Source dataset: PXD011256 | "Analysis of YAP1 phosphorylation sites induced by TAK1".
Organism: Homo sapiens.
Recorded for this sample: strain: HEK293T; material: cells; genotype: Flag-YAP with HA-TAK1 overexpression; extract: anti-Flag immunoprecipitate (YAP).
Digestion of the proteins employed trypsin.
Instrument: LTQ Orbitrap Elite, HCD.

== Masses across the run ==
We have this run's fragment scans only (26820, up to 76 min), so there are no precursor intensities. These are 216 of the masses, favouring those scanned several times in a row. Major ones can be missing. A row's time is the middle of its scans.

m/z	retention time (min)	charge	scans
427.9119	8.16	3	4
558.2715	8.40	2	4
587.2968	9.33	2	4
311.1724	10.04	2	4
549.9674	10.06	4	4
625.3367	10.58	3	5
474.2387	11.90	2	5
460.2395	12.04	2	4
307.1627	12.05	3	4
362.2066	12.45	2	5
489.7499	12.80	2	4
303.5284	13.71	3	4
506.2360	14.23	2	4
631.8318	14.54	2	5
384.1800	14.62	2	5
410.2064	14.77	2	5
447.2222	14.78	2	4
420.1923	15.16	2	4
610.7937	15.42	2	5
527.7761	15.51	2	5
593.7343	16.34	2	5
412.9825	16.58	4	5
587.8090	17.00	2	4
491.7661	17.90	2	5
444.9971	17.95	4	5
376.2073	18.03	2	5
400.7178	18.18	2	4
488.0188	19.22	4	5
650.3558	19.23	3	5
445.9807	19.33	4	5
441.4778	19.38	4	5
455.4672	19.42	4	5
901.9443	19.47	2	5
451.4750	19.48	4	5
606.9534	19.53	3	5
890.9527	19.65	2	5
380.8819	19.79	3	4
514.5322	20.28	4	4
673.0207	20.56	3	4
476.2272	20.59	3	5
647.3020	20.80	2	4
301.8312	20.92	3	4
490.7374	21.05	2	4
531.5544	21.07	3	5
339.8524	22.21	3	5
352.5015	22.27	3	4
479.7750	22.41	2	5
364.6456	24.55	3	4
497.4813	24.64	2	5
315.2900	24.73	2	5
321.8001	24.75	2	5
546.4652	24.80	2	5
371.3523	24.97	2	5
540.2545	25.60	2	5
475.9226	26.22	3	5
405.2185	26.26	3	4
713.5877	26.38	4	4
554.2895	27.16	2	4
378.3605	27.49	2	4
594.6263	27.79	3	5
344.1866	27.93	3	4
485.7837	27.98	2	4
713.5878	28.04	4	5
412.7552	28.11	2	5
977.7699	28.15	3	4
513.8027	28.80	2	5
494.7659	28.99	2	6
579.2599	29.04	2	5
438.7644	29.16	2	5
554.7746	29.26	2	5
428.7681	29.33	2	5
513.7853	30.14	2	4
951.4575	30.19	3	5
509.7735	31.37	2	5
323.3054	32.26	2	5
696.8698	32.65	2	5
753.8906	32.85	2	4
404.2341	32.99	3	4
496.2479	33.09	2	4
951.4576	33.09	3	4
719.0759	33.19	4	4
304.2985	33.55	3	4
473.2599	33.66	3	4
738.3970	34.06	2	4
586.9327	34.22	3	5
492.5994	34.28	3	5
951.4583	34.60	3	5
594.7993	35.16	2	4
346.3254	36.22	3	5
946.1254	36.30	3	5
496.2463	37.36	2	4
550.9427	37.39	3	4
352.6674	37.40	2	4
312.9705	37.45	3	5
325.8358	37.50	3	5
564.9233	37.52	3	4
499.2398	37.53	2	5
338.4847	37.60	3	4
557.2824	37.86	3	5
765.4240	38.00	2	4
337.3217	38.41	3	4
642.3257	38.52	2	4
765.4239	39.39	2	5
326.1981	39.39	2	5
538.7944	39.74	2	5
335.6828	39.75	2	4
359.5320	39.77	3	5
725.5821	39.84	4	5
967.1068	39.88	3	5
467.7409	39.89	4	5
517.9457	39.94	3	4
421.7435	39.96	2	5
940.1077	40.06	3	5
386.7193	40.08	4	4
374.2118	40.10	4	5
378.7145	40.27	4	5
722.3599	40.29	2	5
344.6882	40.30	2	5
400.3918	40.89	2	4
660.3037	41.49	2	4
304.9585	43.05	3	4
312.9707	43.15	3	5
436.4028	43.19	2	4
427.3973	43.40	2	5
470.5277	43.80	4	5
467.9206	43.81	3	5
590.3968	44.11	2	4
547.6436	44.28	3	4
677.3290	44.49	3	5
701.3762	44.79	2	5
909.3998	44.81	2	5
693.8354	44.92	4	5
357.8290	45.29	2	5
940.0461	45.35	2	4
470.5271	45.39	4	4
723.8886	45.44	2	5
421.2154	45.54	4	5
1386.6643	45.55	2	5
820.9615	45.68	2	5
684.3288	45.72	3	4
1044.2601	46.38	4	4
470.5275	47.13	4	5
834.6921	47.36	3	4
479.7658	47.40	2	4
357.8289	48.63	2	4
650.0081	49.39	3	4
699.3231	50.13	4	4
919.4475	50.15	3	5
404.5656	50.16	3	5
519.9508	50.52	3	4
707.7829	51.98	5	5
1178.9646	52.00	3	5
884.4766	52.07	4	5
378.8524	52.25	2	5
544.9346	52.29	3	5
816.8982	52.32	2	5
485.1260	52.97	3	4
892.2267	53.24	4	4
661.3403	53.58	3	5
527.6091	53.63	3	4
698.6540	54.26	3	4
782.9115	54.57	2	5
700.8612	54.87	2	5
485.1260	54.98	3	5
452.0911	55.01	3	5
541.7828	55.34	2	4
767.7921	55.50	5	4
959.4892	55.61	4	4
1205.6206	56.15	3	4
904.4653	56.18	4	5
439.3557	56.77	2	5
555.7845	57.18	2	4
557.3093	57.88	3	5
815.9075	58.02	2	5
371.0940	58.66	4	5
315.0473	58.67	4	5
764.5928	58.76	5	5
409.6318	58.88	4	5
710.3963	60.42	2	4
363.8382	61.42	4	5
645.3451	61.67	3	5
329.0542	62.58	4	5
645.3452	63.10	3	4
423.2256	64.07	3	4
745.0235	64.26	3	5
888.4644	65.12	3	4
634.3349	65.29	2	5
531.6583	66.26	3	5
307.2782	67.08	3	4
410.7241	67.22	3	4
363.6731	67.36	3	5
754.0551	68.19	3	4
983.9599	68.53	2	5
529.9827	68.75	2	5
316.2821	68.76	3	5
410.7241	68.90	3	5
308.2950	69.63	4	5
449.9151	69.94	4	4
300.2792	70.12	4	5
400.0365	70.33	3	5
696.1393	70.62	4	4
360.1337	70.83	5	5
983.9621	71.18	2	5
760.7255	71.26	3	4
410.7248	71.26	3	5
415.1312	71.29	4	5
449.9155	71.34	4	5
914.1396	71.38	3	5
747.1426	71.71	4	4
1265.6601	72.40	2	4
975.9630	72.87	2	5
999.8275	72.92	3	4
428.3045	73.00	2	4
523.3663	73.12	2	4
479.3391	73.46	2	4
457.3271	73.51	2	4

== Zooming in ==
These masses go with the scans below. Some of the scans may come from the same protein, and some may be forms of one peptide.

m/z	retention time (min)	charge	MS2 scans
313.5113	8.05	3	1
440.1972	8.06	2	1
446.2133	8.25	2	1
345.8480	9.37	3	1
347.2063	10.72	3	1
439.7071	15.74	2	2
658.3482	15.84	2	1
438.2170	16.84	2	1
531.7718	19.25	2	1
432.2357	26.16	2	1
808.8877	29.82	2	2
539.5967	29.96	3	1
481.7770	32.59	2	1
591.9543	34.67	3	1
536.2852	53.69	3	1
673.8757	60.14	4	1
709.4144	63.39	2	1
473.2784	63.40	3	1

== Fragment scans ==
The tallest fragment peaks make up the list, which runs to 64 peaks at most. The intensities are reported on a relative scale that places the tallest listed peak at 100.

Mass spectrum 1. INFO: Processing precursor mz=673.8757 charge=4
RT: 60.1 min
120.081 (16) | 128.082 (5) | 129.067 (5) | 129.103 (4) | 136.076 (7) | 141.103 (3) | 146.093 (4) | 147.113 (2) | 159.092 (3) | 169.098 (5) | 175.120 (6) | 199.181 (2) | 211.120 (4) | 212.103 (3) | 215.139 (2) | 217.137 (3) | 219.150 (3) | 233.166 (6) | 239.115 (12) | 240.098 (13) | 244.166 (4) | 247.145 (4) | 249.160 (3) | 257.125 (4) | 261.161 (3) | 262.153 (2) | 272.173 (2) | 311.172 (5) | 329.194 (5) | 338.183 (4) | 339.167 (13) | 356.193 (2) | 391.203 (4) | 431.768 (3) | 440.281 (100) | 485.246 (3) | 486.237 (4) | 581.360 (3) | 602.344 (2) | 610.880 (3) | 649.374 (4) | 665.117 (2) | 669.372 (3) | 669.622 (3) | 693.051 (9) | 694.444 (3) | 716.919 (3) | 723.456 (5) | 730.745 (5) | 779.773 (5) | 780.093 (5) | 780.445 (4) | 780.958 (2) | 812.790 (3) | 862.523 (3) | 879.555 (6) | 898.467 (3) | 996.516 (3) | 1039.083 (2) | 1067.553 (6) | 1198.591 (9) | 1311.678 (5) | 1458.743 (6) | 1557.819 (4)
Explained peaks: y1 (175.120) | y3 (329.194) | y8 (879.555) | y8^2+ (440.281) | y11^2+ (610.880) | y13^2+ (716.919) | y18^3+ (649.374) | y19^2+ (1039.083) | y19^3+ (693.051) | y20^3+ (730.745) | y21^3+ (779.773) | y22^3+ (812.790) | b2 (257.125) | b3 (356.193) | y5-NH3 (581.360) | y6-NH3 (694.444) | y8-NH3 (862.523) | y8-NH3^2+ (431.768) | b2-H2O (239.115) | b2-NH3 (240.098) | b3-H2O (338.183) | b3-NH3 (339.167) | b4-H2O (485.246) | b4-NH3 (486.237) | b16-H2O^2+ (898.467) | p-H2O^4+ (669.372) | p-NH3^4+ (669.622) | int. PA-CO (141.103) | int. PA (169.098) | int. VF-CO (219.150) | int. FI-CO (233.166) | int. VF (247.145) | int. FI (261.161) | immonium F (120.081)
Peptide call: QQVFIMAATNRPDIIDPAILRPGR
Confidence in the match: 90%
Source protein: Nuclear valosin-containing protein-like (NVL, O15381)

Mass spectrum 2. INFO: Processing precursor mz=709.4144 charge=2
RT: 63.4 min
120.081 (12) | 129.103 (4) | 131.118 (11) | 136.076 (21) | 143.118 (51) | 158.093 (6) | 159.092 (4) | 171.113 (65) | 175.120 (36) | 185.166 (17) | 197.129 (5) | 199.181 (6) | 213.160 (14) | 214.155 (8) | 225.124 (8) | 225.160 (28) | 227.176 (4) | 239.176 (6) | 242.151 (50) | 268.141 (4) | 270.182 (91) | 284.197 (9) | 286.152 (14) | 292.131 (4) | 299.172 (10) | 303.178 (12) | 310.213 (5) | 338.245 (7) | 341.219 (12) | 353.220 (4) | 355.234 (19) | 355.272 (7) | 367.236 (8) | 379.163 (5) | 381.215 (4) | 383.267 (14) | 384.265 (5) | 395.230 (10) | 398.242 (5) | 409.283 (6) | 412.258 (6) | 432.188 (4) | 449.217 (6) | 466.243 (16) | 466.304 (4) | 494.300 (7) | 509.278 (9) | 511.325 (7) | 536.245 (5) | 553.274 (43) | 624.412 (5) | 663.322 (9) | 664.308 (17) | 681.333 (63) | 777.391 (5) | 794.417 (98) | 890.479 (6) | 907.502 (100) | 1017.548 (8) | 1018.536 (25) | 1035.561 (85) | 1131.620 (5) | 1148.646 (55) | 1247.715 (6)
Explained peaks: y1 (175.120) | y2 (303.178) | y3 (466.243) | y4 (553.274) | y5 (681.333) | y6 (794.417) | y7 (907.502) | y8 (1035.561) | y9 (1148.646) | y10 (1247.715) | b2 (171.113) | b3 (270.182) | b4 (383.267) | b5 (511.325) | b6 (624.412) | y1-NH3 (158.093) | y2-NH3 (286.152) | y3-NH3 (449.217) | y4-NH3 (536.245) | y5-H2O (663.322) | y5-NH3 (664.308) | y6-NH3 (777.391) | y7-NH3 (890.479) | y8-H2O (1017.548) | y8-NH3 (1018.536) | y8-H2O^2+ (509.278) | y9-NH3 (1131.620) | b5-NH3 (494.300) | a2 (143.118) | a4 (355.272) | int. LV-CO (185.166) | int. LI-CO (199.181) | int. LV (213.160) | int. LQ-CO (214.155) | int. LI (227.176) | int. LQ (242.151) | int. YQ (292.131) | int. VLQ (341.219) | int. LQL (355.234) | int. QSY (379.163) | immonium Y (136.076)
Peptide call: GLVLQLIQSYQR
Confidence in the match: 99%
Source protein: Sentrin-specific protease 3 (SENP3, Q9H4L4)

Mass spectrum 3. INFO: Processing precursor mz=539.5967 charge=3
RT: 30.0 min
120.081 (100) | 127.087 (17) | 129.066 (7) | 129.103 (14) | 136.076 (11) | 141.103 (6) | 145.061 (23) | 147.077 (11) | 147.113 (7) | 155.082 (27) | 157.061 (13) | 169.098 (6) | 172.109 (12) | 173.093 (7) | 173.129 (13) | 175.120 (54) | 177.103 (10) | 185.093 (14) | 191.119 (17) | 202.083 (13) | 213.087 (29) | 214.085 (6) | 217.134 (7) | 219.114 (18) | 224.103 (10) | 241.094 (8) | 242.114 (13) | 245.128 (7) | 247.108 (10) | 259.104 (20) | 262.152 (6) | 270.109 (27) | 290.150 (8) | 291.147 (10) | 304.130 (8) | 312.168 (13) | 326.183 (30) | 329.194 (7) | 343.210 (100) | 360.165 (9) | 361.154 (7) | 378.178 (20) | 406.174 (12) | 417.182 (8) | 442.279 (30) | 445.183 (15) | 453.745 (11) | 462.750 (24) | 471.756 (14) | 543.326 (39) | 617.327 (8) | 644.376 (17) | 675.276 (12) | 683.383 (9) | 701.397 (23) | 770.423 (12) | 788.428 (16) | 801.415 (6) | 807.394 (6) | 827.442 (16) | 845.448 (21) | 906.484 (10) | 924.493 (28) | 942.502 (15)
Explained peaks: y1 (175.120) | y3 (343.210) | y3^2+ (172.109) | y4 (442.279) | y5 (543.326) | y6 (644.376) | y7 (701.397) | y8 (788.428) | y9 (845.448) | y10 (942.502) | y10^2+ (471.756) | b2 (145.061) | b3 (202.083) | b4 (259.104) | b5 (406.174) | b8 (675.276) | y3-NH3 (326.183) | y7-H2O (683.383) | y8-H2O (770.423) | y9-H2O (827.442) | y10-H2O (924.493) | y10-H2O^2+ (462.750) | b4-H2O (241.094) | b6-H2O (445.183) | a5 (378.178) | int. GP-CO (127.087) | int. PA-CO (141.103) | int. GP (155.082) | int. PA (169.098) | int. PD-CO (185.093) | int. PD (213.087) | int. PGS-H2O (224.103) | int. PGS (242.114) | int. GPD (270.109) | immonium F (120.081)
Peptide call: SGGGFGPDPGSGTTVPAR
Confidence in the match: 99%
Source protein: Sentrin-specific protease 3 (SENP3, Q9H4L4)

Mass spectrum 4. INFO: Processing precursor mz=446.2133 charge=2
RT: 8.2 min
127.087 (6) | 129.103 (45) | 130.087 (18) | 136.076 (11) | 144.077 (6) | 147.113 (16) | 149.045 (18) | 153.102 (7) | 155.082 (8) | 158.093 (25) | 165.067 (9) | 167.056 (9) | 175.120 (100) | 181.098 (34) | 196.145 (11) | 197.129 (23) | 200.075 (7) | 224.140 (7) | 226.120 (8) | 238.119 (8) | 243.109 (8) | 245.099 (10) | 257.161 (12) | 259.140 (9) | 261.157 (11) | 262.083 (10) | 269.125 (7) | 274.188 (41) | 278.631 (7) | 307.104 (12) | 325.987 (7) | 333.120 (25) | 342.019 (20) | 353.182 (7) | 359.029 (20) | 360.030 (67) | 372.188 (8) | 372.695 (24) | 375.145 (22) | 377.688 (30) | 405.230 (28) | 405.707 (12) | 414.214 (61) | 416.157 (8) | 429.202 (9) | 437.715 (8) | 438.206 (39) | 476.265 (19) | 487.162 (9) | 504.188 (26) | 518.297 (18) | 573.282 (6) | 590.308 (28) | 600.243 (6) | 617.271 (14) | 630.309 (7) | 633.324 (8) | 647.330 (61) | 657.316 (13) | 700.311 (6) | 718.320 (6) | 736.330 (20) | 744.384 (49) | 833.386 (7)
Explained peaks: y1 (175.120) | y2 (274.188) | y3 (405.230) | y4 (476.265) | y5 (590.308) | y6 (647.330) | y7 (744.384) | y7^2+ (372.695) | b2 (245.099) | b4 (416.157) | y1-NH3 (158.093) | y2-NH3 (257.161) | y5-NH3 (573.282) | y6-NH3 (630.309) | b2-CH4SO (181.098) | b3-CH4SO (238.119) | p-CH4SO^2+ (414.214) | int. GNA (243.109) | int. PGN (269.125)
Peptide call: M(ox)PGNAMVR
Confidence in the match: 99%
Source protein: Sentrin-specific protease 3 (SENP3, Q9H4L4)

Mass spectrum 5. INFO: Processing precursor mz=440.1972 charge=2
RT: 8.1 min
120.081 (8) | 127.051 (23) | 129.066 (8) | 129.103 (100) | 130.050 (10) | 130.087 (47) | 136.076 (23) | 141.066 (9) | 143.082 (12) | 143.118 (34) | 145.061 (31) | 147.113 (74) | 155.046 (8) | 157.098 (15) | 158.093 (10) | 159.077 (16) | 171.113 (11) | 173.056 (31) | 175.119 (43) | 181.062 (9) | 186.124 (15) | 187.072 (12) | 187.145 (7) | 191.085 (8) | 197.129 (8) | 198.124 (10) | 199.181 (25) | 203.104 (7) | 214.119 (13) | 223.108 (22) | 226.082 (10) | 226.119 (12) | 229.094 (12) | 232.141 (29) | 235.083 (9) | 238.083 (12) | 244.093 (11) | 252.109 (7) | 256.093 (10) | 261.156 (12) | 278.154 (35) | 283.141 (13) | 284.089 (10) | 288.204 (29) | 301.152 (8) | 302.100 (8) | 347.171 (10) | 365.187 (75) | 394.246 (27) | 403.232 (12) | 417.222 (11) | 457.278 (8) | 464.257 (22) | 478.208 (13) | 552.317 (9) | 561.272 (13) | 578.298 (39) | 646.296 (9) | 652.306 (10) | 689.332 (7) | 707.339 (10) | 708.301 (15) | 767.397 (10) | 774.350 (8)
Explained peaks: y1 (147.113) | y2 (278.154) | y3 (365.187) | y4 (464.257) | y5 (578.298) | y6 (707.339) | b2 (173.056) | b3 (302.100) | y1-H2O (129.103) | y1-NH3 (130.087) | y5-NH3 (561.272) | y6-H2O (689.332) | b2-H2O (155.046) | b3-H2O (284.089) | a2 (145.061) | int. NVS-H2O (283.141) | int. NVS (301.152)
Peptide call: DGENVSMK
Confidence in the match: 99%
Source protein: Spermatid perinuclear RNA-binding protein (STRBP, Q96SI9)

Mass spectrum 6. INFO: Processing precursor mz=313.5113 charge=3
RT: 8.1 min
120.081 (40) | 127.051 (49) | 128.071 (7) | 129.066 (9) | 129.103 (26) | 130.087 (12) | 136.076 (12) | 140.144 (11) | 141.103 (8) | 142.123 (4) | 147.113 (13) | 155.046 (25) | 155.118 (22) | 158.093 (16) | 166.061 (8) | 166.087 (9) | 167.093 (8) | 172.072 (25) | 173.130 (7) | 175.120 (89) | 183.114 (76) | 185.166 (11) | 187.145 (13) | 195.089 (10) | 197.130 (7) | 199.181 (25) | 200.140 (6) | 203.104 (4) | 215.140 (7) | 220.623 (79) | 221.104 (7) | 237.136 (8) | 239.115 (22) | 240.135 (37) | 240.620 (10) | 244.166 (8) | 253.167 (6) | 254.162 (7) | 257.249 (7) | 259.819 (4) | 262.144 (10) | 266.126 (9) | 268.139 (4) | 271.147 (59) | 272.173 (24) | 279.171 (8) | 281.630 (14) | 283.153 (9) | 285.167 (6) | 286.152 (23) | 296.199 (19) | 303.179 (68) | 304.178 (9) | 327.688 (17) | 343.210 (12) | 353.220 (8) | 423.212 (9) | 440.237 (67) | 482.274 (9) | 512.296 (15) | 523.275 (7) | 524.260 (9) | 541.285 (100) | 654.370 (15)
Explained peaks: y1 (175.120) | y2 (303.179) | y3 (440.237) | y3^2+ (220.623) | y4 (541.285) | y4^2+ (271.147) | y5 (654.370) | y5^2+ (327.688) | b2 (172.072) | y1-NH3 (158.093) | y2-H2O (285.167) | y2-NH3 (286.152) | y3-NH3 (423.212) | y4-H2O (523.275) | y4-NH3 (524.260) | y4-H2O^2+ (262.144) | b2-NH3 (155.046) | int. LT-CO (187.145) | int. LT-H2O (197.130) | int. LT (215.140) | int. TH-H2O (221.104) | int. TH (239.115) | int. HQ (266.126)
Peptide call: GNLLTHQR
Confidence in the match: 99%
Source protein: Zinc finger protein 337 (ZNF337, Q9Y3M9)

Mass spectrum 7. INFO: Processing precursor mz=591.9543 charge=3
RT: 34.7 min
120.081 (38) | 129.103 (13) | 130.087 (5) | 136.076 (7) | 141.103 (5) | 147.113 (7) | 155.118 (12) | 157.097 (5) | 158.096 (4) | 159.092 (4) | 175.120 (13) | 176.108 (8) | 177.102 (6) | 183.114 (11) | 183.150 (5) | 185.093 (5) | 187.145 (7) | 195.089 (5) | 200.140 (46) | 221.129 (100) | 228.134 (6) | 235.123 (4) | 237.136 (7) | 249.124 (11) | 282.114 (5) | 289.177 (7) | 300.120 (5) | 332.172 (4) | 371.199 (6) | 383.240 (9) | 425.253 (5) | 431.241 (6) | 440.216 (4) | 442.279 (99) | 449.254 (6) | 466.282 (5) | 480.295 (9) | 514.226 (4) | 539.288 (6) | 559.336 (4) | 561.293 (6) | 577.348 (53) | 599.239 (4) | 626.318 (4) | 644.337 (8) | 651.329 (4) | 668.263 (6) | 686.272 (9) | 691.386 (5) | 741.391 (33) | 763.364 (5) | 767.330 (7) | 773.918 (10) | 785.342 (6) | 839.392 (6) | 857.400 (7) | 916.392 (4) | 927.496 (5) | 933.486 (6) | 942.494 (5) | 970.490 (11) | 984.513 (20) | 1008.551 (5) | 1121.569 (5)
Explained peaks: y1 (175.120) | y4 (442.279) | y6 (644.337) | y7 (741.391) | y7^2+ (371.199) | y9 (927.496) | y10 (984.513) | y11 (1121.569) | y11^2+ (561.293) | y15^2+ (763.364) | b2 (249.124) | y4-NH3 (425.253) | a2 (221.129) | int. PS-CO (157.097) | int. PS (185.093) | int. HG (195.089) | int. PSD (300.120) | immonium F (120.081)
Peptide call: TFSDTTHGSVPSDPLGR
Confidence in the match: 99%
Source protein: Leucine zipper protein 1 (LUZP1, Q86V48)
Probable second peptide in the scan: NLPPSGTVSSSGIPPHVK (3+), giving y1 (147.113) | b2 (228.134) | y3 (383.240) | y4 (480.295) | y5 (577.348) | y10 (1008.551)

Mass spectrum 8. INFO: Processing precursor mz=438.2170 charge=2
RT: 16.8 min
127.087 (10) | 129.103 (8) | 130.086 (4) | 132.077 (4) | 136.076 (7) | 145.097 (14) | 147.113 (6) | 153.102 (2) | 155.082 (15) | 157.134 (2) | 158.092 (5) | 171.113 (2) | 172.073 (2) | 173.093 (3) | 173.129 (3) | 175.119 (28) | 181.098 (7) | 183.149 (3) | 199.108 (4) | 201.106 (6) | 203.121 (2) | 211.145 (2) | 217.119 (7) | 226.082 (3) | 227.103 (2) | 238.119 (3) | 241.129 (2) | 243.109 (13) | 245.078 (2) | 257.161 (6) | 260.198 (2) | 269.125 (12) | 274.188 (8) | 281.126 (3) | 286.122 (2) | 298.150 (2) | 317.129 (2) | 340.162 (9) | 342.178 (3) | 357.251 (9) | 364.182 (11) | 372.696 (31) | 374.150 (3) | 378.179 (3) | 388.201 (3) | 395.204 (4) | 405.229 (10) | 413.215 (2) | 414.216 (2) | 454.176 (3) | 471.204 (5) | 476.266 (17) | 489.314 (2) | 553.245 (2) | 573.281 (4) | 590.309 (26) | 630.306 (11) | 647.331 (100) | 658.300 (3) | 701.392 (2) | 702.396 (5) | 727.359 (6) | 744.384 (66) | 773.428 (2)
Compared with scan 4, this peptide measures about 15.99 Da lighter. Recurring here: that scan's y1, y2, y3, y4, y5, y6, y7 and y7^2+.
Explained peaks: y1 (175.119) | y2 (274.188) | y3 (405.229) | y4 (476.266) | y5 (590.309) | y6 (647.331) | y7 (744.384) | y7^2+ (372.696) | b3 (286.122) | b5 (471.204) | y1-NH3 (158.092) | y2-NH3 (257.161) | y3-NH3 (388.201) | y5-NH3 (573.281) | y6-NH3 (630.306) | y7-NH3 (727.359) | y7-NH3^2+ (364.182) | b5-NH3 (454.176) | a2 (201.106) | int. PG-CO (127.087) | int. PG (155.082) | int. GN (172.073) | int. GNA (243.109) | int. PGN (269.125) | int. NAM (317.129) | int. PGNA (340.162) | int. GNAM (374.150)
Peptide call: MPGNAMVR
Confidence in the match: 99%
Source protein: Sentrin-specific protease 3 (SENP3, Q9H4L4)

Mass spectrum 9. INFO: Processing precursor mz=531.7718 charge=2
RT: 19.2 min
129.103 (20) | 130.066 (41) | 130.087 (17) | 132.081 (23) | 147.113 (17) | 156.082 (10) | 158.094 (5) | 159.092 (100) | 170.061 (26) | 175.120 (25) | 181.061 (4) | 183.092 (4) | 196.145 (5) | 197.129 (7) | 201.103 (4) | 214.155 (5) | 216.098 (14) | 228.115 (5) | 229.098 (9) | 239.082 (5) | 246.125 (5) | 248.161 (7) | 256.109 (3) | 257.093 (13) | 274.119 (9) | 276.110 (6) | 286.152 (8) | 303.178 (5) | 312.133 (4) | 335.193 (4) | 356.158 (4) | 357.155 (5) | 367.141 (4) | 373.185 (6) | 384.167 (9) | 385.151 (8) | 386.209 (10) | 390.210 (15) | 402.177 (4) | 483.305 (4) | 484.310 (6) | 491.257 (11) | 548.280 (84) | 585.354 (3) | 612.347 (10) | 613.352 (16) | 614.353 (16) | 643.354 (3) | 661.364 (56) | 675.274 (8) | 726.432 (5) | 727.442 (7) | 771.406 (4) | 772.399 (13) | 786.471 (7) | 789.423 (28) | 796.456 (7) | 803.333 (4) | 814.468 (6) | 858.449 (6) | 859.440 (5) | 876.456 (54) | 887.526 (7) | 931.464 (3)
Explained peaks: y1 (175.120) | y2 (303.178) | y3 (390.210) | y4 (491.257) | y5 (548.280) | y6 (661.364) | y7 (789.423) | y8 (876.456) | b2 (274.119) | b3 (402.177) | y1-NH3 (158.094) | y2-NH3 (286.152) | y3-NH3 (373.185) | y6-H2O (643.354) | y7-H2O (771.406) | y7-NH3 (772.399) | y7-H2O^2+ (386.209) | y8-H2O (858.449) | b2-H2O (256.109) | b3-H2O (384.167) | b3-NH3 (385.151) | a2 (246.125) | int. SQ (216.098) | immonium W (159.092)
Peptide call: WSQLGTSQR
Confidence in the match: 99%
Source protein: Sentrin-specific protease 3 (SENP3, Q9H4L4)

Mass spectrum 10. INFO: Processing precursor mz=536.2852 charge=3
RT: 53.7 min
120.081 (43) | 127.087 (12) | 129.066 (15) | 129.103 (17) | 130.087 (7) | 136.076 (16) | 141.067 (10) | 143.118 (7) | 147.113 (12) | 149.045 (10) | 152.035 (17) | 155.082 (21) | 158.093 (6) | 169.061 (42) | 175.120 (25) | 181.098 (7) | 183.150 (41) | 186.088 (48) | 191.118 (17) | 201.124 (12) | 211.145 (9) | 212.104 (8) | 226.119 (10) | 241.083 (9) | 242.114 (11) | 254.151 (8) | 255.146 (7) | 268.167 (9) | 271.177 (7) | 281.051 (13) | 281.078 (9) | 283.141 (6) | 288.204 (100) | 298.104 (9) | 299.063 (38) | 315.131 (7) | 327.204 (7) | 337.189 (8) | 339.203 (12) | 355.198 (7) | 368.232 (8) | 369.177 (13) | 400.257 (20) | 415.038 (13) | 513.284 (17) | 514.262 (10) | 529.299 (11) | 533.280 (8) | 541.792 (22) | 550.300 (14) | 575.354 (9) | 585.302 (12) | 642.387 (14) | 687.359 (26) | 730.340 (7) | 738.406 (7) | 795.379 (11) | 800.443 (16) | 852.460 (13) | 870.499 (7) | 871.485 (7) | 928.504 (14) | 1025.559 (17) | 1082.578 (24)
Explained peaks: y1 (175.120) | y2 (288.204) | y4 (550.300) | y5 (687.359) | y6 (800.443) | y7 (871.485) | y8 (928.504) | y9 (1025.559) | y9^2+ (513.284) | y10 (1082.578) | y10^2+ (541.792) | b2 (186.088) | b3 (315.131) | y2-NH3 (271.177) | b2-NH3 (169.061) | b3-NH3 (298.104) | a2 (158.093) | int. GP-CO (127.087) | int. GA (129.066) | int. GP (155.082) | int. PL-CO (183.150) | int. PL (211.145) | int. GPG (212.104) | int. PGA (226.119) | int. PLG (268.167) | int. GPGA (283.141) | int. PGAL (339.203) | immonium F (120.081)
Peptide call: GQEPLGPGALHFDLR
Confidence in the match: 99%
Source protein: Ribosome quality control complex subunit TCF25 (TCF25, Q9BQ70)

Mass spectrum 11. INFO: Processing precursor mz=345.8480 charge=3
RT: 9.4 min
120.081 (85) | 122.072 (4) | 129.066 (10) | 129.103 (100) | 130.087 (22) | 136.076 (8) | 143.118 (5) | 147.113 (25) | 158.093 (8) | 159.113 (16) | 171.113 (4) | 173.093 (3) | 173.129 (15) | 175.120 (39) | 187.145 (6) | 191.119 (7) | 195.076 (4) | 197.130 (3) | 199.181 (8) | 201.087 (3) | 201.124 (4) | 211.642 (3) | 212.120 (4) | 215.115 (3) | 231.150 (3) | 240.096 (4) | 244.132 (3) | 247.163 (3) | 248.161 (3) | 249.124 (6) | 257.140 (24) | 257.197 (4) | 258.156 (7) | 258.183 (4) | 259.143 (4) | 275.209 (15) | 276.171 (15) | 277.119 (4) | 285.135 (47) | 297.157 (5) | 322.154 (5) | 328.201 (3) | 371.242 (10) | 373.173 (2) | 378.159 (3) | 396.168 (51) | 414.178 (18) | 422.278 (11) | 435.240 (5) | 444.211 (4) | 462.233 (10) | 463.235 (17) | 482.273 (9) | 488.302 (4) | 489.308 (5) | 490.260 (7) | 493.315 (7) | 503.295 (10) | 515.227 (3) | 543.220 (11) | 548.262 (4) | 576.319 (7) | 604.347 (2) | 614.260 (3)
Explained peaks: y1 (147.113) | y2 (275.209) | y3 (422.278) | y3^2+ (211.642) | y4 (493.315) | y4^2+ (247.163) | b2 (285.135) | b3 (414.178) | b4 (543.220) | b5 (614.260) | y1-H2O (129.103) | y1-NH3 (130.087) | y2-H2O (257.197) | y2-NH3 (258.183) | y5-H2O (604.347) | b3-H2O (396.168) | a2 (257.140) | a4 (515.227) | int. EA-CO (173.093) | int. EA (201.087) | int. FE-CO (249.124) | int. FK (276.171) | int. FE (277.119) | immonium F (120.081)
Peptide call: HFEEAFKK
Confidence in the match: 99%
Source protein: Nuclear valosin-containing protein-like (NVL, O15381)

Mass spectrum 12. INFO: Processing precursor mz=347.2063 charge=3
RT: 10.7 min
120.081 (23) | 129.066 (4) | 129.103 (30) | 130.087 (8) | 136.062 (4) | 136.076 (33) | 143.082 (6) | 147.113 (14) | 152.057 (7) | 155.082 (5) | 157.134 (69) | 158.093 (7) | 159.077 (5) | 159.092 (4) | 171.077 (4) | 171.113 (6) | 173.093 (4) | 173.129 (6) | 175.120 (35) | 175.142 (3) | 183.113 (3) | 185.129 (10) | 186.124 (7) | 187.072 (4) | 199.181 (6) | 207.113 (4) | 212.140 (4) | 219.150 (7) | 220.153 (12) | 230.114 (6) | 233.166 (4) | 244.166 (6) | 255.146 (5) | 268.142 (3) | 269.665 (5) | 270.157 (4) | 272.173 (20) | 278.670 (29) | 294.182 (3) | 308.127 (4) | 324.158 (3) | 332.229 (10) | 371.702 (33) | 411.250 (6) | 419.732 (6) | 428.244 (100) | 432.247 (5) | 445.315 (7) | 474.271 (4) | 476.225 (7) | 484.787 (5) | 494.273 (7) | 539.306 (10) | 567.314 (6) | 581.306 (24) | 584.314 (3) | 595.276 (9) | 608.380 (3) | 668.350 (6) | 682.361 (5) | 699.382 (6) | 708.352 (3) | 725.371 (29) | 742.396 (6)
Explained peaks: y1 (175.120) | y2 (272.173) | y4^2+ (278.670) | y6 (742.396) | y6^2+ (371.702) | y7^2+ (428.244) | y8^2+ (484.787) | b2 (185.129) | y1-NH3 (158.093) | y2-NH3 (255.146) | y3-NH3 (411.250) | y4-NH3 (539.306) | y4-NH3^2+ (270.157) | y5-NH3 (668.350) | y6-NH3 (725.371) | y7-NH3^2+ (419.732) | a2 (157.134) | int. GE-CO (159.077) | int. LG (171.113) | int. GE (187.072)
Peptide call: AILGEQRPR
Confidence in the match: 99%
Source protein: Ribosome quality control complex subunit TCF25 (TCF25, Q9BQ70)

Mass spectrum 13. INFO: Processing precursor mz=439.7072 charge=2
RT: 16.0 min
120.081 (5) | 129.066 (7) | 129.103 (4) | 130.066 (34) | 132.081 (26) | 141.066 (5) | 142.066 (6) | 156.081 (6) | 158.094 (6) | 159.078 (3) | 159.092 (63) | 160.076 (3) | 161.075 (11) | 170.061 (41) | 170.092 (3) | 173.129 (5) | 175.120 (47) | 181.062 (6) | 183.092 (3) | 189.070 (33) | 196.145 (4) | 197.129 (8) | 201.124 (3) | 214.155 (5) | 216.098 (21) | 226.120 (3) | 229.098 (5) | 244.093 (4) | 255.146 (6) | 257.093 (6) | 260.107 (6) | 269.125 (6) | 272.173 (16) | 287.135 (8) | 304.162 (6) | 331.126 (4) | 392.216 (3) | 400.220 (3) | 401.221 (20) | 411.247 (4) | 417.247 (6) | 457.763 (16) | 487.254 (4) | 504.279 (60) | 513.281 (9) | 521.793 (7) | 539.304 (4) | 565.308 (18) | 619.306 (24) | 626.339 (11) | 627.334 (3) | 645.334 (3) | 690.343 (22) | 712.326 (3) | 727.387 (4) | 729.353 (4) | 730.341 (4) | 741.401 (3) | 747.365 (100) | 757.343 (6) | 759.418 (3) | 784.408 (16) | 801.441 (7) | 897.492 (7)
Explained peaks: y1 (175.120) | y2 (304.162) | y3 (417.247) | y4 (504.279) | y6 (690.343) | y7 (747.365) | b2 (189.070) | y1-NH3 (158.094) | y2-NH3 (287.135) | y3-NH3 (400.220) | y4-NH3 (487.254) | y7-H2O (729.353) | y7-NH3 (730.341) | a2 (161.075) | int. GEG (244.093) | int. GEGS (331.126)
Peptide call: MGEGSLER
Confidence in the match: 40%
Not ruled out: GMEGSLER - 30%
Two adjacent residues could be the other way round.

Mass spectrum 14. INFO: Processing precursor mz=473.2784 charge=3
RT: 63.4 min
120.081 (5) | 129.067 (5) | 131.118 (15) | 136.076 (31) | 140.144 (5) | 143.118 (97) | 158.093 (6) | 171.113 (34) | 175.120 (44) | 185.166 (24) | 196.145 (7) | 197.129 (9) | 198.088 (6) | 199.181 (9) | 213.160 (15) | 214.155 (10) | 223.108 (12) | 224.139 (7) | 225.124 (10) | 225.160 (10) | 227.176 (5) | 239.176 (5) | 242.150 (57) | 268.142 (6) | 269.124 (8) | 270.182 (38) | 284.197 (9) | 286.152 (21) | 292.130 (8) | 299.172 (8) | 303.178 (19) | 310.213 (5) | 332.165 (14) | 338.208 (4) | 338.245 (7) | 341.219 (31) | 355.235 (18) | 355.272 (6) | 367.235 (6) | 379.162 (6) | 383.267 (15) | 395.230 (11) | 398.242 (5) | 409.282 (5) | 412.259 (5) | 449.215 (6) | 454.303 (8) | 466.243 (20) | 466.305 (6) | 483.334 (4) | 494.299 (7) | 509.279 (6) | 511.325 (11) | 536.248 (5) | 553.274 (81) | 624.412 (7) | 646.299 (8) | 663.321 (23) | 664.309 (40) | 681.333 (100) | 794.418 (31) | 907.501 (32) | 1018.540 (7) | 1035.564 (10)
Same neutral mass as scan 2, at another charge and at about the same time. The peaks in common include that scan's y1, y2, y3, y4, y5, y6, y7 and y8.
Explained peaks: y1 (175.120) | y2 (303.178) | y3 (466.243) | y4 (553.274) | y5 (681.333) | y6 (794.418) | y7 (907.501) | y8 (1035.564) | b2 (171.113) | b3 (270.182) | b4 (383.267) | b5 (511.325) | b6 (624.412) | y1-NH3 (158.093) | y2-NH3 (286.152) | y3-NH3 (449.215) | y4-NH3 (536.248) | y5-H2O (663.321) | y5-NH3 (664.309) | y5-H2O^2+ (332.165) | y8-NH3 (1018.540) | y8-H2O^2+ (509.279) | b5-NH3 (494.299) | a2 (143.118) | a4 (355.272) | a5 (483.334) | int. LV-CO (185.166) | int. LI-CO (199.181) | int. LV (213.160) | int. LQ-CO (214.155) | int. LI (227.176) | int. LQ (242.150) | int. YQ (292.130) | int. VLQ (341.219) | int. LQL (355.235) | int. QSY (379.162) | int. LVLQ (454.303) | immonium Y (136.076)
Peptide call: GLVLQLIQSYQR
Confidence in the match: 99%
Source protein: Sentrin-specific protease 3 (SENP3, Q9H4L4)

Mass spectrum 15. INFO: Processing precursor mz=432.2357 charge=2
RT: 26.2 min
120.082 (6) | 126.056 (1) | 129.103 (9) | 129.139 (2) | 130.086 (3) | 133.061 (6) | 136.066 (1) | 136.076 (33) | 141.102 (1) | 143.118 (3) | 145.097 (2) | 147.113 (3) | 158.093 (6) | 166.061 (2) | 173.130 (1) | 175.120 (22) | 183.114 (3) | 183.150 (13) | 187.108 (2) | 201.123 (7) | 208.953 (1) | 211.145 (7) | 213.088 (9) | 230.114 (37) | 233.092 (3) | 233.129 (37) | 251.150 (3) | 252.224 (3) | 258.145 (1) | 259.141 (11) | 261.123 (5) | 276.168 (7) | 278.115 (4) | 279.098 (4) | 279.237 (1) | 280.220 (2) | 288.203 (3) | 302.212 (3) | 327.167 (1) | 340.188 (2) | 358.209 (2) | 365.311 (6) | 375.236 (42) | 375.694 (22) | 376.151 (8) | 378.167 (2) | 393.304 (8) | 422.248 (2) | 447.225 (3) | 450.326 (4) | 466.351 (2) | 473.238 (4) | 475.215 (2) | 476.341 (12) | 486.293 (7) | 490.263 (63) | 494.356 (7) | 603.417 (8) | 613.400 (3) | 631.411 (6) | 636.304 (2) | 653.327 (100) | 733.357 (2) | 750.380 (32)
Explained peaks: y1 (175.120) | y2 (276.168) | y3 (375.236) | y4 (490.263) | y5 (653.327) | y5^2+ (327.167) | y6 (750.380) | y6^2+ (375.694) | b2 (211.145) | y1-NH3 (158.093) | y2-NH3 (259.141) | y3-NH3 (358.209) | y4-NH3 (473.238) | y5-NH3 (636.304) | y6-NH3 (733.357) | a2 (183.150) | int. VT-CO (173.130) | int. VT-H2O (183.114) | int. VT (201.123) | int. PY-CO (233.129) | int. PY (261.123) | int. YD (279.098) | int. PYD (376.151) | int. YDV (378.167) | immonium Y (136.076)
Peptide call: LPYDVTR
Confidence in the match: 99%
Source protein: Lysine-specific demethylase PHF2 (PHF2, O75151) (or a close relative)

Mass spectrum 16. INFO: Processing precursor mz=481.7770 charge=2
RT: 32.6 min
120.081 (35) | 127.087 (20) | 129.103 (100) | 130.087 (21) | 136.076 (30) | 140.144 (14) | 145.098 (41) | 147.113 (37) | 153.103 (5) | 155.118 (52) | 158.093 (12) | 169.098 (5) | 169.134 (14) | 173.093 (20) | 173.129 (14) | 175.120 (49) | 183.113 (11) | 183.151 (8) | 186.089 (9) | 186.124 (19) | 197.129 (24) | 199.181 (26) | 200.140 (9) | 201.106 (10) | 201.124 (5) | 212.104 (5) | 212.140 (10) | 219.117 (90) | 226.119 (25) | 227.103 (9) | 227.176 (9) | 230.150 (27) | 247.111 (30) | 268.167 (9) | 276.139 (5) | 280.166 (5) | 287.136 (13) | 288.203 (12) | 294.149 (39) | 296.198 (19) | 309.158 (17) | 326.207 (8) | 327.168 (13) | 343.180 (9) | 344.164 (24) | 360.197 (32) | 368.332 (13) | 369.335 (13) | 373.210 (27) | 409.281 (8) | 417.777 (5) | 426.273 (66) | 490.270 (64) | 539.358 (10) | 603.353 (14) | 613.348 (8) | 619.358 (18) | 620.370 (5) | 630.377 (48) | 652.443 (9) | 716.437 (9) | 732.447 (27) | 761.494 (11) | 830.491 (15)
Explained peaks: y1 (147.113) | y2 (294.149) | y4 (490.270) | y5 (603.353) | y6 (716.437) | b2 (247.111) | b3 (360.197) | y1-H2O (129.103) | y1-NH3 (130.087) | y2-CH4SO (230.150) | y2-H2O (276.139) | y4-CH4SO (426.273) | y5-CH4SO (539.358) | y6-CH4SO (652.443) | b2-CH4SO (183.113) | b3-CH4SO (296.198) | b4-CH4SO (409.281) | a2 (219.117) | int. PVM(ox) (344.164)
Peptide call: M(ox)VLLPVM(ox)K
Confidence in the match: 99%
Source protein: Spermatid perinuclear RNA-binding protein (STRBP, Q96SI9)

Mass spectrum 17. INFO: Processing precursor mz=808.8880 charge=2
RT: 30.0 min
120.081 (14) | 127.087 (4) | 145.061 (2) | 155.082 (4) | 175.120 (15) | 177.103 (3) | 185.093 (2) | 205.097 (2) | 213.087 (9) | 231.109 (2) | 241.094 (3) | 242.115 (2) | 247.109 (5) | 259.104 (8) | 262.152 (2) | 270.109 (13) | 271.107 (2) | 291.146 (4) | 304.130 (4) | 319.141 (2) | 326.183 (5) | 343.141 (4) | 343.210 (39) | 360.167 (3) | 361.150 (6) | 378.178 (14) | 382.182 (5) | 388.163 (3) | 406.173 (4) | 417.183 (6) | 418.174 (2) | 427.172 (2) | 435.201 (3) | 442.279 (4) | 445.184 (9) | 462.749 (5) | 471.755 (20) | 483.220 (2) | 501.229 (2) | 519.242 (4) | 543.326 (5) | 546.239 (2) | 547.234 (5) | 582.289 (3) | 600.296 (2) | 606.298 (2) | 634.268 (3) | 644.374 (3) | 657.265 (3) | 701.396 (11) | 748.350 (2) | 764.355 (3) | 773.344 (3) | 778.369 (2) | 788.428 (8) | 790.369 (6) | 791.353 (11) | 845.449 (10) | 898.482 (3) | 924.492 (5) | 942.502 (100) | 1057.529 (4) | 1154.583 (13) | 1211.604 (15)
The same neutral mass as scan 3, in a different charge state and at about the same time. Recurring here: scan 3's y4, y5, y6, y7, y8, y9, y10 and y10^2+.
Explained peaks: y1 (175.120) | y3 (343.210) | y4 (442.279) | y5 (543.326) | y6 (644.374) | y7 (701.396) | y8 (788.428) | y9 (845.449) | y10 (942.502) | y10^2+ (471.755) | y11 (1057.529) | y12 (1154.583) | y13 (1211.604) | b2 (145.061) | b4 (259.104) | b5 (406.173) | y3-NH3 (326.183) | y10-H2O (924.492) | y10-H2O^2+ (462.749) | b4-H2O (241.094) | b5-H2O (388.163) | b6-H2O (445.184) | b8-H2O (657.265) | a4 (231.109) | a5 (378.178) | int. GP-CO (127.087) | int. GP (155.082) | int. GF-CO (177.103) | int. PD-CO (185.093) | int. GF (205.097) | int. PD (213.087) | int. PGS (242.115) | int. GPD (270.109) | int. GGGF (319.141) | int. PGSGTT (501.229) | immonium F (120.081)
Peptide call: SGGGFGPDPGSGTTVPAR
Confidence in the match: 99%
Source protein: Sentrin-specific protease 3 (SENP3, Q9H4L4)

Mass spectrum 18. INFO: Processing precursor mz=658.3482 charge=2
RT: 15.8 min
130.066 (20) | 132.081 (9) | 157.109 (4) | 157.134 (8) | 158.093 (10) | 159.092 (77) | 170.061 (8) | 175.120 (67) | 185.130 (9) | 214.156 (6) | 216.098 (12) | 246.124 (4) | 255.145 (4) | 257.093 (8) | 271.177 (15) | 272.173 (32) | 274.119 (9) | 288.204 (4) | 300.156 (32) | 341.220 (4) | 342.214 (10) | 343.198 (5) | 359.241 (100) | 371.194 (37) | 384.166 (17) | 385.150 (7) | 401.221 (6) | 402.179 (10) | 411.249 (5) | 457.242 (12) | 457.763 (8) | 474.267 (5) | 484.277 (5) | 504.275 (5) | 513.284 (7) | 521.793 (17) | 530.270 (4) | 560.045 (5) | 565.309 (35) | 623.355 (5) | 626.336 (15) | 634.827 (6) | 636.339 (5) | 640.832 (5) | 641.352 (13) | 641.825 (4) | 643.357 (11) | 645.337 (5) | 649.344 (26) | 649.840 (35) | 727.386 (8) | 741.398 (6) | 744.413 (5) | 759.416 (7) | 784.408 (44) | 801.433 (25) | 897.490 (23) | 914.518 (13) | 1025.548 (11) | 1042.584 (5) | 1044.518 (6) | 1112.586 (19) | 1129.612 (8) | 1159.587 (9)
Against scan 9, this peptide measures about 253.15 Da heavier. Shared peaks include scan 9's b2, b3 and y1. Shifted by that mass: that scan's y4 to 744.413 (y6 here), y5 to 801.433 (y7 here), y6 to 914.518 (y8 here), y7 to 1042.584 (y9 here), y8 to 1129.612 (y10 here).
Explained peaks: y1 (175.120) | y2 (272.173) | y6 (744.413) | y7 (801.433) | y7^2+ (401.221) | y8 (914.518) | y8^2+ (457.763) | y9 (1042.584) | y9^2+ (521.793) | y10 (1129.612) | y10^2+ (565.309) | b2 (274.119) | b3 (402.179) | b9 (1044.518) | y1-H2O (157.109) | y1-NH3 (158.093) | y2-NH3 (255.145) | y3-NH3 (411.249) | y5-NH3 (626.336) | y6-NH3 (727.386) | y7-NH3 (784.408) | y8-NH3 (897.490) | y9-NH3 (1025.548) | y9-NH3^2+ (513.284) | y10-NH3 (1112.586) | b3-H2O (384.166) | b3-NH3 (385.150) | a2 (246.124) | p-H2O^2+ (649.344) | p-NH3^2+ (649.840) | int. SQ (216.098) | immonium W (159.092)
Peptide call: WSQLGTSQRPR
Confidence in the match: 99%
Source protein: Sentrin-specific protease 3 (SENP3, Q9H4L4)

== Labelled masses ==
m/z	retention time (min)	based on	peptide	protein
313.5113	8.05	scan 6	GNLLTHQR	ZNF337
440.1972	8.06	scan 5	DGENVSMK	STRBP
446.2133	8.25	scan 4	M(ox)PGNAMVR	SENP3
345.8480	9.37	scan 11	HFEEAFKK	NVL
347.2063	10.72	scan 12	AILGEQRPR	TCF25
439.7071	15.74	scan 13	MGEGSLER (only a guess)	-
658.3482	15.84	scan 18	WSQLGTSQRPR	SENP3
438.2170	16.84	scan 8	MPGNAMVR	SENP3
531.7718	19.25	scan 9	WSQLGTSQR	SENP3
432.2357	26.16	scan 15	LPYDVTR	PHF2 (or a close relative)
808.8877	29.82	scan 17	SGGGFGPDPGSGTTVPAR	SENP3
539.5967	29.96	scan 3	SGGGFGPDPGSGTTVPAR	SENP3
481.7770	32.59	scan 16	M(ox)VLLPVM(ox)K	STRBP
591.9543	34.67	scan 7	TFSDTTHGSVPSDPLGR	LUZP1
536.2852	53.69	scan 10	GQEPLGPGALHFDLR	TCF25
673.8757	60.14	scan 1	QQVFIMAATNRPDIIDPAILRPGR	NVL
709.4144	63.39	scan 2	GLVLQLIQSYQR	SENP3
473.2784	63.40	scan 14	GLVLQLIQSYQR	SENP3

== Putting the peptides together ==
- Scans 1 and 11: 2 peptides of Nuclear valosin-containing protein-like (NVL, O15381). These scans cover residues 716-739 and 827-834 of its 856 residues.
- Scans 2, 3, 4, 8, 9, 14, 17 and 18: 5 peptides of Sentrin-specific protease 3 (SENP3, Q9H4L4). These scans cover residues 44-61, 102-112 and 358-377 of its 574 residues.
- Scans 5 and 16: 2 peptides of Spermatid perinuclear RNA-binding protein (STRBP, Q96SI9). These scans cover residues 177-184 and 653-660 of its 672 residues.
- Scans 10 and 12: 2 peptides of Ribosome quality control complex subunit TCF25 (TCF25, Q9BQ70). These scans cover residues 15-29 and 199-207 of its 676 residues.